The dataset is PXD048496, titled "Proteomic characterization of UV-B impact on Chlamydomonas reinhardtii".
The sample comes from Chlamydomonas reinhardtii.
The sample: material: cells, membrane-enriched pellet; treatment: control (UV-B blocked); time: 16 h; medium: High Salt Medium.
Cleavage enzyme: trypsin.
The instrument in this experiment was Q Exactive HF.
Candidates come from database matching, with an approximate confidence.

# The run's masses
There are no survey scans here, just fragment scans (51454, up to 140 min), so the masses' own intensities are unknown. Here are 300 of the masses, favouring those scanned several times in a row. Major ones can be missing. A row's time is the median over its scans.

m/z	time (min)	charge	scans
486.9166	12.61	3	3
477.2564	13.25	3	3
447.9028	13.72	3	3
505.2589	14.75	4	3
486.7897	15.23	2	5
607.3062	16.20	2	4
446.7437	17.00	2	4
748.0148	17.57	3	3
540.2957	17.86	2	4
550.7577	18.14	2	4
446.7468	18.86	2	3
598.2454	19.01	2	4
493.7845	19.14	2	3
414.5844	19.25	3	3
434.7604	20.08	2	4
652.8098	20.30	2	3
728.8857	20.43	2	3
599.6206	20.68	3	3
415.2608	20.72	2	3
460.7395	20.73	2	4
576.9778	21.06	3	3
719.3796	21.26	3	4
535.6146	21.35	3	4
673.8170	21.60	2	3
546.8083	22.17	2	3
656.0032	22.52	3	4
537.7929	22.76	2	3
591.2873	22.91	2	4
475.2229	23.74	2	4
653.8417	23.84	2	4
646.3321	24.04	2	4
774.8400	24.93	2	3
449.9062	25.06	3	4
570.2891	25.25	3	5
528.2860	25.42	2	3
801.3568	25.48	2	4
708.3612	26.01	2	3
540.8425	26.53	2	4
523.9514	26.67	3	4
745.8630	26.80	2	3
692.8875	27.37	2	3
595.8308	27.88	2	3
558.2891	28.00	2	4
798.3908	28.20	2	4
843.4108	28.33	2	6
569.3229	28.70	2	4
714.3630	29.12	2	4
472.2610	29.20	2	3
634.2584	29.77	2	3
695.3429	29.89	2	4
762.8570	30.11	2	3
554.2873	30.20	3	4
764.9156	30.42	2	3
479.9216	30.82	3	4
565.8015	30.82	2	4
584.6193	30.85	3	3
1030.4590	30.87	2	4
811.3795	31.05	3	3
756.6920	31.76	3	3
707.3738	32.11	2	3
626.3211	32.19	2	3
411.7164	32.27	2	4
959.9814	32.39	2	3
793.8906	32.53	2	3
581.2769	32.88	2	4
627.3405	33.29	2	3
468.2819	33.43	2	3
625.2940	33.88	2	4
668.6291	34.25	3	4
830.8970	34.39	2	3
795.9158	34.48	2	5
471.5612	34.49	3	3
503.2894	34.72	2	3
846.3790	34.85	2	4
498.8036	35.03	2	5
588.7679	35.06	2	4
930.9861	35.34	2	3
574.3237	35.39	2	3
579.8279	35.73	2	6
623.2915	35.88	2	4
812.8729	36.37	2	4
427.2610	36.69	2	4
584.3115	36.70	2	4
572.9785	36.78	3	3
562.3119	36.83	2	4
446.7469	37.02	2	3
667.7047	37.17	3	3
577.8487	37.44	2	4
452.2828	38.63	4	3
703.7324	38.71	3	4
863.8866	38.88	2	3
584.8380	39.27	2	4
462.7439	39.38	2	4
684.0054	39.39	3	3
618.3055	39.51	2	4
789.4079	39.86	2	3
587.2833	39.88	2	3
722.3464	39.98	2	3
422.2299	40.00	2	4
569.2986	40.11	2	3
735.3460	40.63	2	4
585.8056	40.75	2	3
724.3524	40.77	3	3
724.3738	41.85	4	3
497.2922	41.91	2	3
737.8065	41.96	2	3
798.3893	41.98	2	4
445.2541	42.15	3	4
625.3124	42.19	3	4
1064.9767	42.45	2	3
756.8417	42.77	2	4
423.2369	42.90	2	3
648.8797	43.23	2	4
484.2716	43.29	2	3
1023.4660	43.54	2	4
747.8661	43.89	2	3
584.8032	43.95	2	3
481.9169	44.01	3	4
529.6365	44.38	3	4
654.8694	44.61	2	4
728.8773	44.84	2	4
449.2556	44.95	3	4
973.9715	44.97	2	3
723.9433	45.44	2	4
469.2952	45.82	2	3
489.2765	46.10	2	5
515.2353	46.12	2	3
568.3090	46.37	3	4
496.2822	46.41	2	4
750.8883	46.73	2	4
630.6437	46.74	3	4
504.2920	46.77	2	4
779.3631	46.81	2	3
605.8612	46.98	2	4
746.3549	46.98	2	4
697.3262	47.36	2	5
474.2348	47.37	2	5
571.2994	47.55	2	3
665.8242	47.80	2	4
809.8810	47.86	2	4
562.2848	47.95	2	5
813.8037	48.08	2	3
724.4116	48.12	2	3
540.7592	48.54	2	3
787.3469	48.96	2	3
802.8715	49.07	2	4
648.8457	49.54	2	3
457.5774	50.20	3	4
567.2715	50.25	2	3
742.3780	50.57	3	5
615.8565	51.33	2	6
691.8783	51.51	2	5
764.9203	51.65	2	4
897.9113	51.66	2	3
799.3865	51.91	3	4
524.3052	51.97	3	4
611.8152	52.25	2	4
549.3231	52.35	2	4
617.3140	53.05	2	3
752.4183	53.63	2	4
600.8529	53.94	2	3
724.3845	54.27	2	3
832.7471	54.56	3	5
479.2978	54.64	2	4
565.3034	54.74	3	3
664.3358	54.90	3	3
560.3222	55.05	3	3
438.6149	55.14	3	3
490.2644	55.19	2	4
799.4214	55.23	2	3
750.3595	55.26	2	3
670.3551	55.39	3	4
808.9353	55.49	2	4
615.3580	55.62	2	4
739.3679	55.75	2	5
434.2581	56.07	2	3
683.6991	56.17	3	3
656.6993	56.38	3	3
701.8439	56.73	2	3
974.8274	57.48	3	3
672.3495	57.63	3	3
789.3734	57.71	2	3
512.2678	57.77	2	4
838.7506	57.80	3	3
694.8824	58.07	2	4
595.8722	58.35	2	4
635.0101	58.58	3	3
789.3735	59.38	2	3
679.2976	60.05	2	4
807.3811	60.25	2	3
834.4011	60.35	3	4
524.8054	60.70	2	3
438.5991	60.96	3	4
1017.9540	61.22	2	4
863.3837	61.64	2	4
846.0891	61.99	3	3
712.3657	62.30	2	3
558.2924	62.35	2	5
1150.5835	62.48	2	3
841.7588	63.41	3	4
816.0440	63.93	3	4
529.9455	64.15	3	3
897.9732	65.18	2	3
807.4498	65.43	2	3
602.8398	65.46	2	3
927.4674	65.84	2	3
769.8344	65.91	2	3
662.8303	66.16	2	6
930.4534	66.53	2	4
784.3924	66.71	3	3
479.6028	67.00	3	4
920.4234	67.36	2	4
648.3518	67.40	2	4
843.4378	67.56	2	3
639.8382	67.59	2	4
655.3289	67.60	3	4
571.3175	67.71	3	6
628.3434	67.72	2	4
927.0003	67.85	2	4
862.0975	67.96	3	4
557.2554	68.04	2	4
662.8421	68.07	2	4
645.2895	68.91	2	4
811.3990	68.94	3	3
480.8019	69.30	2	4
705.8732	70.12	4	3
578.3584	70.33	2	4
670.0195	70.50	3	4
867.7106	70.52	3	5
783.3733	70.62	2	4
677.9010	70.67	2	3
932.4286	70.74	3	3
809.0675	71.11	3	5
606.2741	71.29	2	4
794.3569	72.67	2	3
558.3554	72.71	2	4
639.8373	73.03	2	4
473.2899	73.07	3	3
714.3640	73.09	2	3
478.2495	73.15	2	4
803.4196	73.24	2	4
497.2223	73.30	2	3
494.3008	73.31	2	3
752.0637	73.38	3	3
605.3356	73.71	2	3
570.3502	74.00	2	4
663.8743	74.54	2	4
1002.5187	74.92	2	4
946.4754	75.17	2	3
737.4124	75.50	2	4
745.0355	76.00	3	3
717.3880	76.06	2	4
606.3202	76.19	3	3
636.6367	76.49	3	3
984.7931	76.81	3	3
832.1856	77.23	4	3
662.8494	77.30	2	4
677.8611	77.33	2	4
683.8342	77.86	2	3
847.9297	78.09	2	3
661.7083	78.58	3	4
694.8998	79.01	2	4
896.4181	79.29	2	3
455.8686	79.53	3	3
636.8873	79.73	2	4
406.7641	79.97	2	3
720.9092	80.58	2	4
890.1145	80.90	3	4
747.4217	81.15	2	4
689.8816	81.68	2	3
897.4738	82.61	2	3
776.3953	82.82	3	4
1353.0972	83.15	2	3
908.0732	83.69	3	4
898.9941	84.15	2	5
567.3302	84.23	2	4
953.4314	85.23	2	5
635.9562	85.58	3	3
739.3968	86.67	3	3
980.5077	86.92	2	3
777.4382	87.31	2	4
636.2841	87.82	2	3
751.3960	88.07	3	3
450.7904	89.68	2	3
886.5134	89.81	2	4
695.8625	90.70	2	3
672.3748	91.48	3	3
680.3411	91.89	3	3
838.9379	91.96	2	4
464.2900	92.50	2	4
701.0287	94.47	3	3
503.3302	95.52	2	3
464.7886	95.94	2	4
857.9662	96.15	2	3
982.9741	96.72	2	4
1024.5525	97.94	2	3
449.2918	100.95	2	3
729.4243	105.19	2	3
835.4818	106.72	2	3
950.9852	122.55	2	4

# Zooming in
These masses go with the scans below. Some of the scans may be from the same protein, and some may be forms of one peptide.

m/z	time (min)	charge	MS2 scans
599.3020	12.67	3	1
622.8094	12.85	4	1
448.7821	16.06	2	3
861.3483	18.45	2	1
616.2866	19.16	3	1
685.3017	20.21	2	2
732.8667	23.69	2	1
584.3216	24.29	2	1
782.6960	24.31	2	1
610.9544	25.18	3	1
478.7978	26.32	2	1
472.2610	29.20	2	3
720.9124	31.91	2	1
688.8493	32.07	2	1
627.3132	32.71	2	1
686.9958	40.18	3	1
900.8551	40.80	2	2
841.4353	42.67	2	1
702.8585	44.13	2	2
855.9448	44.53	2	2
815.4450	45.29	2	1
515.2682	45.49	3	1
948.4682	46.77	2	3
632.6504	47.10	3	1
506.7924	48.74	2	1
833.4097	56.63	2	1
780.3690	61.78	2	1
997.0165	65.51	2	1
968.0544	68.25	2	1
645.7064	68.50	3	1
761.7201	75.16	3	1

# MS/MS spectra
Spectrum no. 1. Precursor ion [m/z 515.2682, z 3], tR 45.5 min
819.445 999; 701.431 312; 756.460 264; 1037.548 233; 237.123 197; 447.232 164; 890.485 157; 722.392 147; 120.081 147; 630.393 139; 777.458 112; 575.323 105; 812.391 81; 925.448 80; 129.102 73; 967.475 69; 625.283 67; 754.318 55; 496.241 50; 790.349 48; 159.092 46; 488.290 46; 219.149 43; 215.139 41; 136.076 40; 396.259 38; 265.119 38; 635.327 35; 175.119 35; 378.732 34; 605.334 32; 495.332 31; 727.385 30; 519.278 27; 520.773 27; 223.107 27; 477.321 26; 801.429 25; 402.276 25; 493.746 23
Candidate: TYEIFAPFKGTGGR
Certainty: 99%
Next best: none
From: Pherophorin domain-containing protein (CHLRE_06g258800v5, A0A2K3DMI5)
Fragment assignments: immonium F = 120.081 | immonium Y = 136.076 | y1 = 175.119 | a2 = 237.123 | b2 = 265.119 | y5 = 447.232 | y10^2 = 519.278 | y6 = 575.323 | y7 = 722.392 | y8-18 = 801.429 | y8 = 819.445 | y9 = 890.485 | y10 = 1037.548

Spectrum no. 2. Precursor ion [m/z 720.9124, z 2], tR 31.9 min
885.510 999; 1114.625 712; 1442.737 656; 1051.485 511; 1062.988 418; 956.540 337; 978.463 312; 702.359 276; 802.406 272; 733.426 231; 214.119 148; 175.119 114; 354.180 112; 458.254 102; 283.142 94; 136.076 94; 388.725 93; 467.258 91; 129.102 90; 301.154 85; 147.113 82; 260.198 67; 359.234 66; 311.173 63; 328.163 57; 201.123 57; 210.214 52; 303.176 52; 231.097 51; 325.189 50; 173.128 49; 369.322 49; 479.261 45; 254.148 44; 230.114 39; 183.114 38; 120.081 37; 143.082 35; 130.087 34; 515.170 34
Candidate: AAALSAAGGAAAGGLALK
Certainty: 90%
Next best: none
From: Uncharacterized protein (CHLRE_19g751197v5, A0A2K3CNG0)
Fragment assignments: y1-18 = 129.102 | y1-17 = 130.087 | b2 = 143.082 | y1 = 147.113 | b3 = 214.119 | internal SAA = 230.114 | y2 = 260.198 | b6-18 = 467.258 | y11 = 885.510 | y14 = 1114.625

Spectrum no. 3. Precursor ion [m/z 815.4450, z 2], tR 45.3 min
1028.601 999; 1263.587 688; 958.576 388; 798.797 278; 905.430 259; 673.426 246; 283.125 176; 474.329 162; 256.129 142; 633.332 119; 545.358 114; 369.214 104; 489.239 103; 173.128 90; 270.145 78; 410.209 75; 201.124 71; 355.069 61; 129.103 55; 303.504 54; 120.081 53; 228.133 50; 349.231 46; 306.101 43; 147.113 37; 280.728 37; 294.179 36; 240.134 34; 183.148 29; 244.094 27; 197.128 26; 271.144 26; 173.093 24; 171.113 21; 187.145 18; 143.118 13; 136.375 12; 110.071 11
Candidate: SLSANEANAVQATLLK
Certainty: 90%
Next best: none
From: Protein kinase domain-containing protein (CHLRE_06g310100v5, A0A2K3DRM4)
Fragment assignments: y1-18 = 129.103 | y1 = 147.113 | a2 = 173.128 | b2 = 201.124 | b3-18 = 270.145 | y4 = 474.329 | y5 = 545.358 | y6 = 673.426 | y10 = 1028.601

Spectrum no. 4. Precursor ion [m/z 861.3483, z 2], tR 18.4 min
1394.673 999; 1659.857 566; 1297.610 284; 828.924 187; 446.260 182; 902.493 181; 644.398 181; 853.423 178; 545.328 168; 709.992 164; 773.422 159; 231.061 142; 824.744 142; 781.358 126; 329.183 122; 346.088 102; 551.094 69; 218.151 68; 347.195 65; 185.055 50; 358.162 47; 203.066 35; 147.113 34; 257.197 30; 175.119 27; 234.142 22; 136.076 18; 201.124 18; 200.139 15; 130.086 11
Candidate: DDDDDDEEEVVVEAK
Certainty: 99%
Next best: none
From: Nucleolar protein 56 (CHLRE_12g525200v5, A0A2K3D4E7)
Fragment assignments: y1-17 = 130.086 | y1 = 147.113 | y2-18 = 200.139 | y2-17 = 201.124 | a2 = 203.066 | y2 = 218.151 | b2 = 231.061 | y3-18 = 329.183 | b3 = 346.088 | y3 = 347.195 | internal EEV = 358.162 | y4 = 446.260 | y5 = 545.328 | y6 = 644.398 | y8 = 902.493

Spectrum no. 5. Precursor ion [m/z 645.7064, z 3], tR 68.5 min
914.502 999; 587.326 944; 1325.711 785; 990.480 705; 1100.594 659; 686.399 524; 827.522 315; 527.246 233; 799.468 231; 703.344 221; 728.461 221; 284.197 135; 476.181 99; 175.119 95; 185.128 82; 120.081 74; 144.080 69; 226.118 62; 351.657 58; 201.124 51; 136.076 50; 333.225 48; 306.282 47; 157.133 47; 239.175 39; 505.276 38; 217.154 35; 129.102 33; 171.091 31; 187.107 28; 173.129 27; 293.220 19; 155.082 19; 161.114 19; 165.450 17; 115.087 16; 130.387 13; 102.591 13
Candidate: ALVALAAPQSVDLVGNQIR
Certainty: 99%
Next best: none
From: Uncharacterized protein (CHLRE_11g479250v5, A0A2K3D8J9)
Fragment assignments: a2 = 157.133 | y1 = 175.119 | b2 = 185.128 | internal SV = 187.107 | internal PQ = 226.118 | b3 = 284.197 | internal PQSVD = 527.246 | y5 = 587.326 | y6 = 686.399 | y7 = 799.468 | y8 = 914.502 | y10 = 1100.594 | y12 = 1325.711

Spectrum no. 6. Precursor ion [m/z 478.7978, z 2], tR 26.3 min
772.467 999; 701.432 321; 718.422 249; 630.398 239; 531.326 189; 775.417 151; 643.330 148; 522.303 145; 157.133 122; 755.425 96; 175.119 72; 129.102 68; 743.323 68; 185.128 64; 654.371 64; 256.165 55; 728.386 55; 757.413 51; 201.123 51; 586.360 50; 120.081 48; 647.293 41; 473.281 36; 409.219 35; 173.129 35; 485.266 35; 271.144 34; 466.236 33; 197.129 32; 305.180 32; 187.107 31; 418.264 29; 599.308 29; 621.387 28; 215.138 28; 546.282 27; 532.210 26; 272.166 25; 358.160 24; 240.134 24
Candidate: AIAAVSGVLR
Certainty: 99%
Next best: none
From: Uncharacterized protein (CHLRE_11g479250v5, A0A2K3D8J9)
Fragment assignments: a2 = 157.133 | y1 = 175.119 | b2 = 185.128 | internal VS = 187.107 | b3 = 256.165 | y5 = 531.326 | y6 = 630.398 | y7 = 701.432 | y8 = 772.467

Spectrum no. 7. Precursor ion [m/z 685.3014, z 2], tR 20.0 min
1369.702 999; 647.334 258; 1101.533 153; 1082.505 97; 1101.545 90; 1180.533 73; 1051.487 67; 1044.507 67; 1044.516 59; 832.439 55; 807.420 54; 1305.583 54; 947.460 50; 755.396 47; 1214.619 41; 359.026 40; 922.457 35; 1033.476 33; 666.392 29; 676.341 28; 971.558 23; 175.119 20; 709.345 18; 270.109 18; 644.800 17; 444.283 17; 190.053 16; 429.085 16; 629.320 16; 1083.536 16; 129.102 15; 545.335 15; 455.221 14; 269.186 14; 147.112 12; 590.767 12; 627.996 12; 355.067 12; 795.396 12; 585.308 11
Candidate: [+42.0106]-M[+15.9949]EEDFDREIK
Certainty: 90%
Next best: none
From: Uncharacterized protein (CHLRE_06g262850v5, A8HX77)
Fragment assignments: y1-18 = 129.102 | y1 = 147.112 | b1 = 190.053 | y4 = 545.335 | y9^2 = 590.767 | y6 = 807.420 | y7 = 922.457 | y8-18 = 1033.476 | y8 = 1051.487 | y9 = 1180.533

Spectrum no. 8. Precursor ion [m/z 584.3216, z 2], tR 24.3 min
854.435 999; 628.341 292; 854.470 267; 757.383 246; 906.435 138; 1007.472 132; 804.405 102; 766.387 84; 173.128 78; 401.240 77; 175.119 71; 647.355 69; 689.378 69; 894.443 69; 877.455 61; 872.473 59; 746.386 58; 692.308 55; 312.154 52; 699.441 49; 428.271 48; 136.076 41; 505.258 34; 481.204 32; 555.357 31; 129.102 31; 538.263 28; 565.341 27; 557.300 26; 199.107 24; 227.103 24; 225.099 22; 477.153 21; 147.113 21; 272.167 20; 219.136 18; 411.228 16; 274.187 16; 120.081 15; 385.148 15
Candidate: SIIPEAEPVGR
Certainty: 99%
Next best: none
From: PPIase cyclophilin-type domain-containing protein (CHLRE_12g561000v5, A0A2K3D5H7)
Fragment assignments: a2 = 173.128 | y1 = 175.119 | internal PE-28 = 199.107 | internal PE = 227.103 | y5 = 557.300 | y6 = 628.341 | y7 = 757.383 | y8 = 854.435

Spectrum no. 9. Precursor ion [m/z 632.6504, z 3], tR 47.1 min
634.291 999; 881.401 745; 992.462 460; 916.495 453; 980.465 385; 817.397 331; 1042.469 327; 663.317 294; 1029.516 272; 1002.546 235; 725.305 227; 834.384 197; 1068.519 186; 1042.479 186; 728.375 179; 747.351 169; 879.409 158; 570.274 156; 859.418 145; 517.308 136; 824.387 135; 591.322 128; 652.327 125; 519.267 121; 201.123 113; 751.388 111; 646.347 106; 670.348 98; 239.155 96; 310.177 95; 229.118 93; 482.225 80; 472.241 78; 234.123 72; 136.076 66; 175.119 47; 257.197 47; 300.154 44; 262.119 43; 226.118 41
Candidate: DKDIPTFVVGVNEGDYK
Certainty: 99%
Next best: none
From: Glyceraldehyde-3-phosphate dehydrogenase A, chloroplastic (GAPA, P50362)
Fragment assignments: immonium Y = 136.076 | b2-18 = 226.118 | y2 = 310.177 | b4 = 472.241 | y4 = 482.225 | b6-18 = 652.327 | b6 = 670.348 | y6 = 725.305 | b7 = 817.397 | y7 = 824.387 | y8 = 881.401 | b8 = 916.495 | y9 = 980.465

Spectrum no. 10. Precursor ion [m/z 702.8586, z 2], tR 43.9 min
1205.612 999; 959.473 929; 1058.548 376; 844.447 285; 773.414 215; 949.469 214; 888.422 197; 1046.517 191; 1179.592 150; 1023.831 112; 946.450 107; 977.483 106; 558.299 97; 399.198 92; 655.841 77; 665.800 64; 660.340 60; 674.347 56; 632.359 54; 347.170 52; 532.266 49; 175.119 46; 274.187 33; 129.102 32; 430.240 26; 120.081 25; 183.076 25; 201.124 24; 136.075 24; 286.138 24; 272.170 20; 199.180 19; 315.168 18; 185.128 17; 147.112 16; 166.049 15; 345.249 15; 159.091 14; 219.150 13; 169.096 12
Candidate: AQFVDALQEEVR
Certainty: 99%
Next best: none
From: Uncharacterized protein (CHLRE_06g262850v5, A8HX77)
Fragment assignments: immonium F = 120.081 | y1 = 175.119 | b2-17 = 183.076 | internal AL = 185.128 | y2 = 274.187 | internal VDA = 286.138 | b3 = 347.170 | y4 = 532.266 | y6 = 773.414 | y7 = 844.447 | y8 = 959.473 | y9 = 1058.548 | y10 = 1205.612

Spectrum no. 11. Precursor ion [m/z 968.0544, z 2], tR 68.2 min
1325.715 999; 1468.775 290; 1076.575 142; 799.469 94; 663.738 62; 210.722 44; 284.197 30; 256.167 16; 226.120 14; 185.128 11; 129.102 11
The same neutral mass as scan 5, at another charge and at about the same time. The peaks in common include scan 5's b2, b3, y7 and y12.
Candidate: ALVALAAPQSVDLVGNQIR
Certainty: 60%
Next best: none of these 40%
From: Uncharacterized protein (CHLRE_11g479250v5, A0A2K3D8J9), if the peptide is right
Fragment assignments: b2 = 185.128 | internal PQ = 226.120 | internal ALA = 256.167 | b3 = 284.197 | y7 = 799.469 | y12 = 1325.715

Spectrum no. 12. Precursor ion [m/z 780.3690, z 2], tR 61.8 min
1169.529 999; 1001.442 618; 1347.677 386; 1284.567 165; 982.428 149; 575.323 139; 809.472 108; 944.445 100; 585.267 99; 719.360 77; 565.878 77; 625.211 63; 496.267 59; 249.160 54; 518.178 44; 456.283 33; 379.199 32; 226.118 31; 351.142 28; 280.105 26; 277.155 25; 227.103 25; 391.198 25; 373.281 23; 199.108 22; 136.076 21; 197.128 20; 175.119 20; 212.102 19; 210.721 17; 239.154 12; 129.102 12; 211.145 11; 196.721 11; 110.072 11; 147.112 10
Candidate: LYNPAGGGFFTD[-18.0106]YR
Certainty: 30%
Next best: LYNPAGGGFFT[-18.0106]DYR 5%; none of these 65%
Same sequence; the site is what is uncertain.
From: Pherophorin domain-containing protein (CHLRE_06g258800v5, A0A2K3DMI5), if the peptide is right
Fragment assignments for the leading candidate: immonium Y = 136.076 | y1 = 175.119 | internal NP = 212.102 | internal PAG = 226.118 | a2 = 249.160 | b2 = 277.155 | b3 = 391.198 | y11^2 = 585.267 | y8 = 944.445 | y9 = 1001.442 | y11 = 1169.529

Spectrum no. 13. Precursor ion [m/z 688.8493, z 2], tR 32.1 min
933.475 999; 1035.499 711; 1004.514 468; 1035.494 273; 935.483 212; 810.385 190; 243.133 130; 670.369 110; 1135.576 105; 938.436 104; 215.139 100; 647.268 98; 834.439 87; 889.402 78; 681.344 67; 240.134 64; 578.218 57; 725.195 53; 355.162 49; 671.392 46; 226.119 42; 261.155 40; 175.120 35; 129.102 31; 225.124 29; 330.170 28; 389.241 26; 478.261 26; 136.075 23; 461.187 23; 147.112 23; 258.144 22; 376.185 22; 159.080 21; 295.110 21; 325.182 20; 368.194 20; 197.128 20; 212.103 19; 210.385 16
Candidate: ELVPQEYELEK
Certainty: 99%
Next best: none
From: Cytochrome c synthesis 5 protein (CCS5, D3K371)
Fragment assignments: y1-18 = 129.102 | immonium Y = 136.075 | y1 = 147.112 | a2 = 215.139 | b2-18 = 225.124 | b2 = 243.133 | y2-18 = 258.144 | internal PQE = 355.162 | y3 = 389.241 | internal PQEYE = 647.268 | y5 = 681.344 | y6 = 810.385 | y7 = 938.436 | y8 = 1035.499

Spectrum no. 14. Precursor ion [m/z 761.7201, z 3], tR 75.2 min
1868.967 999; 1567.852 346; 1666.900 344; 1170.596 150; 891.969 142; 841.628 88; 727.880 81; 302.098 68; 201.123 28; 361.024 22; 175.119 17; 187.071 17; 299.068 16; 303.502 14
Candidate: DADISDVIAGRPEDEALEVLR
Certainty: 90%
Next best: none
From: Uncharacterized protein (CHLRE_11g479250v5, A0A2K3D8J9)
Fragment assignments: y1 = 175.119 | b2 = 187.071 | internal IS = 201.123 | b3 = 302.098 | y13^2 = 727.880 | y10 = 1170.596 | y14 = 1567.852 | y15 = 1666.900 | y17 = 1868.967

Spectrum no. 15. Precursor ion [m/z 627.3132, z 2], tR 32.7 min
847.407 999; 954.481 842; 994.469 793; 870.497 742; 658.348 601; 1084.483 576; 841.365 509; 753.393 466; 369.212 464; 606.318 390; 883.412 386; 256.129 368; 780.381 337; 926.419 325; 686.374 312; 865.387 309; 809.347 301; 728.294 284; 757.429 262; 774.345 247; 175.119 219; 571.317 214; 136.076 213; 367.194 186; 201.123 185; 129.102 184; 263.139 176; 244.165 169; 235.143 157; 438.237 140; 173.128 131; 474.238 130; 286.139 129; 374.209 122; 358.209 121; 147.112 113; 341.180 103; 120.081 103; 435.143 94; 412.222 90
Candidate: LGDNTFTFNPK
Certainty: 90%
Next best: none
From: SRP54-type proteins GTP-binding domain-containing protein (CHLRE_16g683950v5, A8IS72)
Fragment assignments: immonium F = 120.081 | y1-18 = 129.102 | y1 = 147.112 | y2 = 244.165 | b3 = 286.139 | y3-17 = 341.180 | y3 = 358.209 | y5 = 606.318 | y6 = 753.393

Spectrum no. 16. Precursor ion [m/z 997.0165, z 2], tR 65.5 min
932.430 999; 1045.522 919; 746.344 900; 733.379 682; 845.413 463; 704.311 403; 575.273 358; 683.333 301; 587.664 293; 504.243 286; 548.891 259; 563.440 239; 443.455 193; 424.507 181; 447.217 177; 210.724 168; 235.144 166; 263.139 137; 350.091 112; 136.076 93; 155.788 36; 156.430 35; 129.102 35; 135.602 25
Candidate: VYLGSDSLLLSVGNAGGADGK
Certainty: 90%
Next best: none
From: Prohibitin (CHLRE_02g088000v5, A8I8V6)
Fragment assignments: y1-18 = 129.102 | immonium Y = 136.076 | a2 = 235.144 | b2 = 263.139 | y5 = 447.217 | y6 = 504.243 | y7 = 575.273 | y9 = 746.344 | y10 = 845.413 | y11 = 932.430 | y12 = 1045.522

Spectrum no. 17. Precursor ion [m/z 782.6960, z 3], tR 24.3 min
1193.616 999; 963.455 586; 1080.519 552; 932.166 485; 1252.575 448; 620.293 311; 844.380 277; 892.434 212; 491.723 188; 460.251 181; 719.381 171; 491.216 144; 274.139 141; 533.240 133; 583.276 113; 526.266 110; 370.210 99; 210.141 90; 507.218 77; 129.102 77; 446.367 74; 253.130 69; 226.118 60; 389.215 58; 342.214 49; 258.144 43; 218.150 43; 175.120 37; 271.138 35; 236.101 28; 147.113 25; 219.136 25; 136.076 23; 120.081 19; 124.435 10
Candidate: no peptide assigned

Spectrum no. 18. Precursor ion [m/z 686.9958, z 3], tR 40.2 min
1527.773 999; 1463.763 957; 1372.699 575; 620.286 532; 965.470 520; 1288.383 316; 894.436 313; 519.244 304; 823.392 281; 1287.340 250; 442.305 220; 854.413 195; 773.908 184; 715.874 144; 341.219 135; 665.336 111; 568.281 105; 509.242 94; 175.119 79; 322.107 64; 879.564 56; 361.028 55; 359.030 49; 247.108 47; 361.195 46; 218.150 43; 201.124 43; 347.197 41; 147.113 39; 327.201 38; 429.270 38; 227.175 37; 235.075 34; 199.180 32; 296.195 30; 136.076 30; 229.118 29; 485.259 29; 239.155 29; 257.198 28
Candidate: GGLSEEHLAAMTEITGDEAK
Certainty: 90%
Next best: none
From: Nucleolar protein 56 (CHLRE_12g525200v5, A0A2K3D4E7)
Fragment assignments: y1 = 147.113 | y2-17 = 201.124 | y2 = 218.150 | y3 = 347.197 | y5 = 519.244 | y6 = 620.286 | b8 = 823.392 | b9 = 894.436 | b10 = 965.470

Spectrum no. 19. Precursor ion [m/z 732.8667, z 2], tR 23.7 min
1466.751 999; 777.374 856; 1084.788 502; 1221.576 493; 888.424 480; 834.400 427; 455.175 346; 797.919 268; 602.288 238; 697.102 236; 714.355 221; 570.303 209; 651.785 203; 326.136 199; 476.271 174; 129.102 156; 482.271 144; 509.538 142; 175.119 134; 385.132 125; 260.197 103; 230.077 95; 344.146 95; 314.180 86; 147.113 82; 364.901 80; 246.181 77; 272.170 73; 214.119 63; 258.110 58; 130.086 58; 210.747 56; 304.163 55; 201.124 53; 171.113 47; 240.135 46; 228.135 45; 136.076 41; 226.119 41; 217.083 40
Candidate: KNASVMGEAMEAVK
Certainty: 90%
Next best: none
From: Nucleolar protein 56 (CHLRE_12g525200v5, A0A2K3D4E7)
Fragment assignments: y1-18 = 129.102 | y1-17 = 130.086 | y1 = 147.113 | b2-17 = 226.119 | y2 = 246.181 | internal GEA = 258.110 | b3 = 314.180 | b5-18 = 482.271 | y7 = 777.374 | y8 = 834.400 | b9 = 888.424

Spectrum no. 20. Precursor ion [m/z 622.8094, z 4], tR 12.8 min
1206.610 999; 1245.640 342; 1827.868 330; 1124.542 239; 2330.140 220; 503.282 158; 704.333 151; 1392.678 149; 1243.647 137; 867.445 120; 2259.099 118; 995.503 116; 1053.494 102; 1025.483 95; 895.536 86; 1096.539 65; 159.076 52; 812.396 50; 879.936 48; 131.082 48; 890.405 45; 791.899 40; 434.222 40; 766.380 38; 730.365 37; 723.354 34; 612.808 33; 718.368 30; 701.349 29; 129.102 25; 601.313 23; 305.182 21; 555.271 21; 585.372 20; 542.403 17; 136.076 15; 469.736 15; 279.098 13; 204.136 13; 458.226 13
Candidate: SAAGVRPAGSGGGAGEPSFTRDPTTGK
Certainty: 90%
Next best: none
From: Uncharacterized protein (CHLRE_19g751197v5, A0A2K3CNG0)
Fragment assignments: y1-18 = 129.102 | a2 = 131.082 | b2 = 159.076 | y2 = 204.136 | y3 = 305.182 | y5 = 503.282 | internal PSFTRD = 704.333 | y14-18^2 = 723.354 | b14 = 1096.539 | y11 = 1206.610 | y13 = 1392.678 | y24 = 2259.099 | y25 = 2330.140

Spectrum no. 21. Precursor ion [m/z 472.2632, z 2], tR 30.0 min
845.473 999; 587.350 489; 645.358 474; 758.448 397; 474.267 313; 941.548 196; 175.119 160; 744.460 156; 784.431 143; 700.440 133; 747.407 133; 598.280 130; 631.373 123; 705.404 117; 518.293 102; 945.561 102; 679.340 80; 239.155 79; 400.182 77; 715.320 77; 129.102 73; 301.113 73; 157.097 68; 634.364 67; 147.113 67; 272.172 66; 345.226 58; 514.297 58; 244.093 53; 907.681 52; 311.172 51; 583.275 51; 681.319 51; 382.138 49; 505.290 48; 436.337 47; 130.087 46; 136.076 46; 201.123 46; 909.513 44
Candidate: ENILEAVR
Certainty: 99%
Next best: none
From: Aminotransferase class I/classII large domain-containing protein (CHLRE_17g734200v5, A8IW39)
Fragment assignments: y1 = 175.119 | b2 = 244.093 | y3 = 345.226 | y4 = 474.267 | y5 = 587.350 | y6 = 700.440

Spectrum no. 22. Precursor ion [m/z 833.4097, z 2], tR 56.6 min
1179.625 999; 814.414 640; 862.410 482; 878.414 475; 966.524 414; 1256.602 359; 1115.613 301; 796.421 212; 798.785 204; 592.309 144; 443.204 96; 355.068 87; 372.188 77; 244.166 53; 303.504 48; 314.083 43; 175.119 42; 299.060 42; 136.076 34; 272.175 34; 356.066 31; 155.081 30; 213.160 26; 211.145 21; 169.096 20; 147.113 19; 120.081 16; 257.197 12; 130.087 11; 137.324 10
Candidate: unidentified

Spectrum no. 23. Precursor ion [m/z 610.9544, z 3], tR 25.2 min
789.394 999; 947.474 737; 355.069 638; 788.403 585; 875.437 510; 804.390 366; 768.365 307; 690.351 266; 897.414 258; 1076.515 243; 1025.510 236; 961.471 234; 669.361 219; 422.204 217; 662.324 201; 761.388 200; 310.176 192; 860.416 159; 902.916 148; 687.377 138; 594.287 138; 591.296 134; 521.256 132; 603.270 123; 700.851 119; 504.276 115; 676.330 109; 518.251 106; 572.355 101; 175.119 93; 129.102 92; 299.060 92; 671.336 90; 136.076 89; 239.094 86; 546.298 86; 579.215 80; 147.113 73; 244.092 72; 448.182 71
Candidate: MGDQFINKEC[+57.0215]ANIYK
Certainty: 90%
Next best: none
From: Peptidase M24 domain-containing protein (CHLRE_13g604650v5, A8JAW4)
Fragment assignments: y1-18 = 129.102 | immonium Y = 136.076 | y1 = 147.113 | y2 = 310.176 | y6 = 768.365 | y7 = 897.414 | y8 = 1025.510

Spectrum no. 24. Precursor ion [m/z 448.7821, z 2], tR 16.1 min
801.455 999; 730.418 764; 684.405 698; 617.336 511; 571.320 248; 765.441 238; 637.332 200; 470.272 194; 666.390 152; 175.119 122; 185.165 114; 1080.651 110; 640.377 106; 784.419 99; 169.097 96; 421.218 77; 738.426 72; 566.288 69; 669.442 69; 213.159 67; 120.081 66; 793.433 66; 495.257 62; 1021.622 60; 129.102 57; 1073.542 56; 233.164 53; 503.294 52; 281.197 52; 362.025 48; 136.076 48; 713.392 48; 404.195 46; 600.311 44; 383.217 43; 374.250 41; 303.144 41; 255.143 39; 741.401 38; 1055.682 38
Candidate: VILTPTPR
Certainty: 95%
Next best: none
From: Flavodoxin-like domain-containing protein (CHLRE_12g531900v5, A0A2K3D4W9)
Fragment assignments: y1 = 175.119 | a2 = 185.165 | b2 = 213.159 | y2-17 = 255.143 | y4 = 470.272 | y5 = 571.320 | y6-18 = 666.390 | y6 = 684.405

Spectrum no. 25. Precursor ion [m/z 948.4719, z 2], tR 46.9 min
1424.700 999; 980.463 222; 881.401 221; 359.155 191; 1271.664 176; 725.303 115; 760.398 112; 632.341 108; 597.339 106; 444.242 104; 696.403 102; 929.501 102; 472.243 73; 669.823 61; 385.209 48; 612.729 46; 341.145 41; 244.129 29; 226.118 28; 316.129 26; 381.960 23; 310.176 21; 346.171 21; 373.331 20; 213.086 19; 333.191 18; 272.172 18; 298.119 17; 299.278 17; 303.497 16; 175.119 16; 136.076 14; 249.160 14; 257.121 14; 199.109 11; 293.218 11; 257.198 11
The same neutral mass as scan 9, at another charge and at about the same time. Recurring here: scan 9's b4, y2, y6, y8 and y9.
Candidate: DKDIPTFVVGVNEGDYK
Certainty: 90%
Next best: none
From: Glyceraldehyde-3-phosphate dehydrogenase A, chloroplastic (GAPA, P50362)
Fragment assignments: immonium Y = 136.076 | internal PT = 199.109 | b2-18 = 226.118 | b2 = 244.129 | y2 = 310.176 | b3-18 = 341.145 | b3 = 359.155 | a4 = 444.242 | b4 = 472.243 | y6 = 725.303 | y14-18^2 = 760.398 | y8 = 881.401 | y9 = 980.463 | y13 = 1424.700

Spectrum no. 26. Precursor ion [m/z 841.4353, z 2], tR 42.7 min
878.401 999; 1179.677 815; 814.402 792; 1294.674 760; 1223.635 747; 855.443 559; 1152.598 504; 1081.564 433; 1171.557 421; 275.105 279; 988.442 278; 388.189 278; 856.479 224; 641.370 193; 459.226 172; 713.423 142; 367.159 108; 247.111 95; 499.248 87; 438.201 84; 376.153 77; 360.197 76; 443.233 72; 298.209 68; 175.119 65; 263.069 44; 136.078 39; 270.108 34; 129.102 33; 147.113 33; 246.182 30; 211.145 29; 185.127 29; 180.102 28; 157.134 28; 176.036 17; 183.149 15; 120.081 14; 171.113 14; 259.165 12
Candidate: unknown

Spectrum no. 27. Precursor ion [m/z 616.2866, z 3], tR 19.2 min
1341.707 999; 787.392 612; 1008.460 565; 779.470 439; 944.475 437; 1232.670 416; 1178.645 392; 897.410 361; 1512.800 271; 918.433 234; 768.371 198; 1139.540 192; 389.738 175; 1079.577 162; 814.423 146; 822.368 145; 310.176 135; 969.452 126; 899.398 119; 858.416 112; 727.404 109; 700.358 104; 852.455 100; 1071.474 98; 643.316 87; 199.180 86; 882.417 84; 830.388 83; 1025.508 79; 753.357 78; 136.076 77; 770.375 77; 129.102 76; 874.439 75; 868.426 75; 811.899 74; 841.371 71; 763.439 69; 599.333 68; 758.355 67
Against scan 23, the neutral mass is about 16.00 Da heavier. Shared peaks include scan 23's y2, y6, y7 and y8.
Candidate: M[+15.9949]GDQFINKEC[+57.0215]ANIYK
Certainty: 90%
Next best: none
From: Peptidase M24 domain-containing protein (CHLRE_13g604650v5, A8JAW4)
Fragment assignments: y1-18 = 129.102 | immonium Y = 136.076 | y2 = 310.176 | y11^2 = 700.358 | y6 = 768.371 | y7 = 897.410 | y8 = 1025.508 | y9 = 1139.540

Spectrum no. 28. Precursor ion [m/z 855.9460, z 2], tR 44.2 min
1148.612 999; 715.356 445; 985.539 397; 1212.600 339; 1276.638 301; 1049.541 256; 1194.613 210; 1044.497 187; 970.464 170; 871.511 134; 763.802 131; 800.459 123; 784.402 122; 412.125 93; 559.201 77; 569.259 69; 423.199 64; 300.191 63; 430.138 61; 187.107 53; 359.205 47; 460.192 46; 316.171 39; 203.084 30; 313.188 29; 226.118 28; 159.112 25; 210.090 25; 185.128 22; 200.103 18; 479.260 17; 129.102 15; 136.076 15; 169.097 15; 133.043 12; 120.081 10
Candidate: SVIAQYNASQLITM[+15.9949]R
Certainty: 90%
Next best: none
From: Prohibitin (CHLRE_02g088000v5, A8I8V6)
Fragment assignments: immonium Y = 136.076 | a2 = 159.112 | b2-18 = 169.097 | b2 = 187.107 | b3 = 300.191 | internal IAQ = 313.188 | y3-64 = 359.205 | y3 = 423.199 | y7-64 = 800.459 | y9-64 = 985.539 | y9 = 1049.541 | y10 = 1212.600

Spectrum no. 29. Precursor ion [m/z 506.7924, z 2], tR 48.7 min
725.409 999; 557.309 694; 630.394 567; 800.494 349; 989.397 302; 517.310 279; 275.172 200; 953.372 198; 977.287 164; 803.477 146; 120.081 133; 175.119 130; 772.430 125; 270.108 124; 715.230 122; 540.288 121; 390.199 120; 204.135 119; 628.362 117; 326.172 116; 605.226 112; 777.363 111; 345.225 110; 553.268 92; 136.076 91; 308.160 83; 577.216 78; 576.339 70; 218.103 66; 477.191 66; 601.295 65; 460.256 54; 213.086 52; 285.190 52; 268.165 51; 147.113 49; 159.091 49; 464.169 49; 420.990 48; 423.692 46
Candidate: DPGLLTALGR
Certainty: 99%
Next best: none
From: Uncharacterized protein (CHLRE_19g751197v5, A0A2K3CNG0)
Fragment assignments: y1 = 175.119 | b2 = 213.086 | internal PGL = 268.165 | b3 = 270.108 | y3 = 345.225 | y5 = 517.310 | y6 = 630.394 | y8 = 800.494

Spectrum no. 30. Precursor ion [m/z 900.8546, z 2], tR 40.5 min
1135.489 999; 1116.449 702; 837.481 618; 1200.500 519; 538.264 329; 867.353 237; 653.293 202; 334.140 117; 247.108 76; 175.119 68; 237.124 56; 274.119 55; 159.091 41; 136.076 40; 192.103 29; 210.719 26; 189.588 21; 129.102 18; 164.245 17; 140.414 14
Candidate: YTSWM[+15.9949]NAM[+15.9949]MDSFER
Certainty: 60%
Next best: YTSWM[+15.9949]NAMM[+15.9949]DSFER 30%
Same sequence; the site is what is uncertain.
From: Pherophorin domain-containing protein (CHLRE_06g258800v5, A0A2K3DMI5)
Fragment assignments for the leading candidate: immonium Y = 136.076 | immonium W = 159.091 | y1 = 175.119 | a2 = 237.124 | b2-18 = 247.108 | b3-18 = 334.140 | y4 = 538.264 | y5 = 653.293 | y9 = 1116.449

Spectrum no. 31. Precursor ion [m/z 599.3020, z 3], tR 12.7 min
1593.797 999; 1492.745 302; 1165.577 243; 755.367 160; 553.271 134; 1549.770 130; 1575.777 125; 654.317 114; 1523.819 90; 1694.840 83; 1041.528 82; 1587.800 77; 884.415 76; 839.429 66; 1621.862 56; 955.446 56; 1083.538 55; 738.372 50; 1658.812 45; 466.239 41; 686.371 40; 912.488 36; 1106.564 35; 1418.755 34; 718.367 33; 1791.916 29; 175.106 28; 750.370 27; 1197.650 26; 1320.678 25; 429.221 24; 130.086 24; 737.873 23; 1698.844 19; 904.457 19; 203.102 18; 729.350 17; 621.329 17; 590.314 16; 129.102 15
Candidate: TTTGNRPLAETTSGYAR
Certainty: 99%
Next best: none
From: Uncharacterized protein (CHLRE_11g479250v5, A0A2K3D8J9)
Fragment assignments: a2 = 175.106 | b2 = 203.102 | internal TGNR = 429.221 | y4 = 466.239 | y5 = 553.271 | y6 = 654.317 | y13^2 = 718.367 | y14-18^2 = 737.873 | y7 = 755.367 | y8 = 884.415 | b9 = 912.488 | y9 = 955.446 | b10 = 1041.528 | y11 = 1165.577 | y14 = 1492.745 | y15-18 = 1575.777 | y15 = 1593.797 | y16 = 1694.840

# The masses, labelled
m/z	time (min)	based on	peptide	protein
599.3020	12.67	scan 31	TTTGNRPLAETTSGYAR	Uncharacterized protein (A0A2K3D8J9)
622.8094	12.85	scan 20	SAAGVRPAGSGGGAGEPSFTRDPTTGK	Uncharacterized protein (A0A2K3CNG0)
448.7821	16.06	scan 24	VILTPTPR	Flavodoxin-like domain-containing protein (A0A2K3D4W9)
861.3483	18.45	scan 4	DDDDDDEEEVVVEAK	Nucleolar protein 56 (A0A2K3D4E7)
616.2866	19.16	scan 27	M[+15.9949]GDQFINKEC[+57.0215]ANIYK	Peptidase M24 domain-containing protein (A8JAW4)
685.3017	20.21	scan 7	[+42.0106]-M[+15.9949]EEDFDREIK	Uncharacterized protein (A8HX77)
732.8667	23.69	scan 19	KNASVMGEAMEAVK	Nucleolar protein 56 (A0A2K3D4E7)
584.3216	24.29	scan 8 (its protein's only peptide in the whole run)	SIIPEAEPVGR	PPIase cyclophilin-type domain-containing protein (A0A2K3D5H7) (rests on one peptide)
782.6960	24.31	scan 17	unknown	-
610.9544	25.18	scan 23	MGDQFINKEC[+57.0215]ANIYK	Peptidase M24 domain-containing protein (A8JAW4)
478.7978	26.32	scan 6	AIAAVSGVLR	Uncharacterized protein (A0A2K3D8J9)
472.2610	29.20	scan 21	ENILEAVR	Aminotransferase class I/classII large domain-containing protein (A8IW39)
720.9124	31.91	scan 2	AAALSAAGGAAAGGLALK	Uncharacterized protein (A0A2K3CNG0)
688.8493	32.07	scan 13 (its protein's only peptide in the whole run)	ELVPQEYELEK	CCS5 (rests on one peptide)
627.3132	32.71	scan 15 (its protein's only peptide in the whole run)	LGDNTFTFNPK	SRP54-type proteins GTP-binding domain-containing protein (A8IS72) (rests on one peptide)
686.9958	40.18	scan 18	GGLSEEHLAAMTEITGDEAK	Nucleolar protein 56 (A0A2K3D4E7)
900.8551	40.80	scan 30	YTSWM[+15.9949]NAM[+15.9949]MDSFER (site uncertain)	Pherophorin domain-containing protein (A0A2K3DMI5)
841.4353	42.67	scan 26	unknown	-
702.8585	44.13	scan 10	AQFVDALQEEVR	Uncharacterized protein (A8HX77)
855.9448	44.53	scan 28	SVIAQYNASQLITM[+15.9949]R	Prohibitin (A8I8V6)
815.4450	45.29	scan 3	SLSANEANAVQATLLK	Protein kinase domain-containing protein (A0A2K3DRM4)
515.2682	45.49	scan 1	TYEIFAPFKGTGGR	Pherophorin domain-containing protein (A0A2K3DMI5)
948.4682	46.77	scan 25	DKDIPTFVVGVNEGDYK	GAPA
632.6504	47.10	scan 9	DKDIPTFVVGVNEGDYK	GAPA
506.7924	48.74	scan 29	DPGLLTALGR	Uncharacterized protein (A0A2K3CNG0)
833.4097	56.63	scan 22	unknown	-
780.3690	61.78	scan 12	LYNPAGGGFFTD[-18.0106]YR (only a guess)	Pherophorin domain-containing protein (A0A2K3DMI5), if the peptide is right
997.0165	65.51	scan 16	VYLGSDSLLLSVGNAGGADGK	Prohibitin (A8I8V6)
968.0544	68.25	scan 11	ALVALAAPQSVDLVGNQIR (uncertain)	Uncharacterized protein (A0A2K3D8J9), if the peptide is right
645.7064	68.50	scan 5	ALVALAAPQSVDLVGNQIR	Uncharacterized protein (A0A2K3D8J9)
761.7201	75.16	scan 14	DADISDVIAGRPEDEALEVLR	Uncharacterized protein (A0A2K3D8J9)

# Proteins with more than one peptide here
- Scans 1 and 30: 2 peptides of Pherophorin domain-containing protein (CHLRE_06g258800v5, A0A2K3DMI5). These scans cover residues 874-887 and 1104-1117 of its 1259 residues. Scan 12 may belong here too.
- Scans 2, 20 and 29: 3 peptides of Uncharacterized protein (CHLRE_19g751197v5, A0A2K3CNG0). These scans cover residues 323-332, 579-596 and 1326-1352 of its 1546 residues.
- Scans 4, 18 and 19: 3 peptides of Nucleolar protein 56 (CHLRE_12g525200v5, A0A2K3D4E7). These scans cover residues 223-242, 418-431 and 457-471 of its 503 residues.
- Scans 5, 6, 14 and 31: 4 peptides of Uncharacterized protein (CHLRE_11g479250v5, A0A2K3D8J9). These scans cover residues 59-75, 159-189 and 430-448 of its 533 residues. Scan 11 may belong here too.
- Scans 7 and 10: 2 peptides of Uncharacterized protein (CHLRE_06g262850v5, A8HX77). These scans cover residues 1-10 and 49-60 of its 256 residues.
- Scans 16 and 28: 2 peptides of Prohibitin (CHLRE_02g088000v5, A8I8V6). These scans cover residues 139-153 and 267-287 of its 307 residues.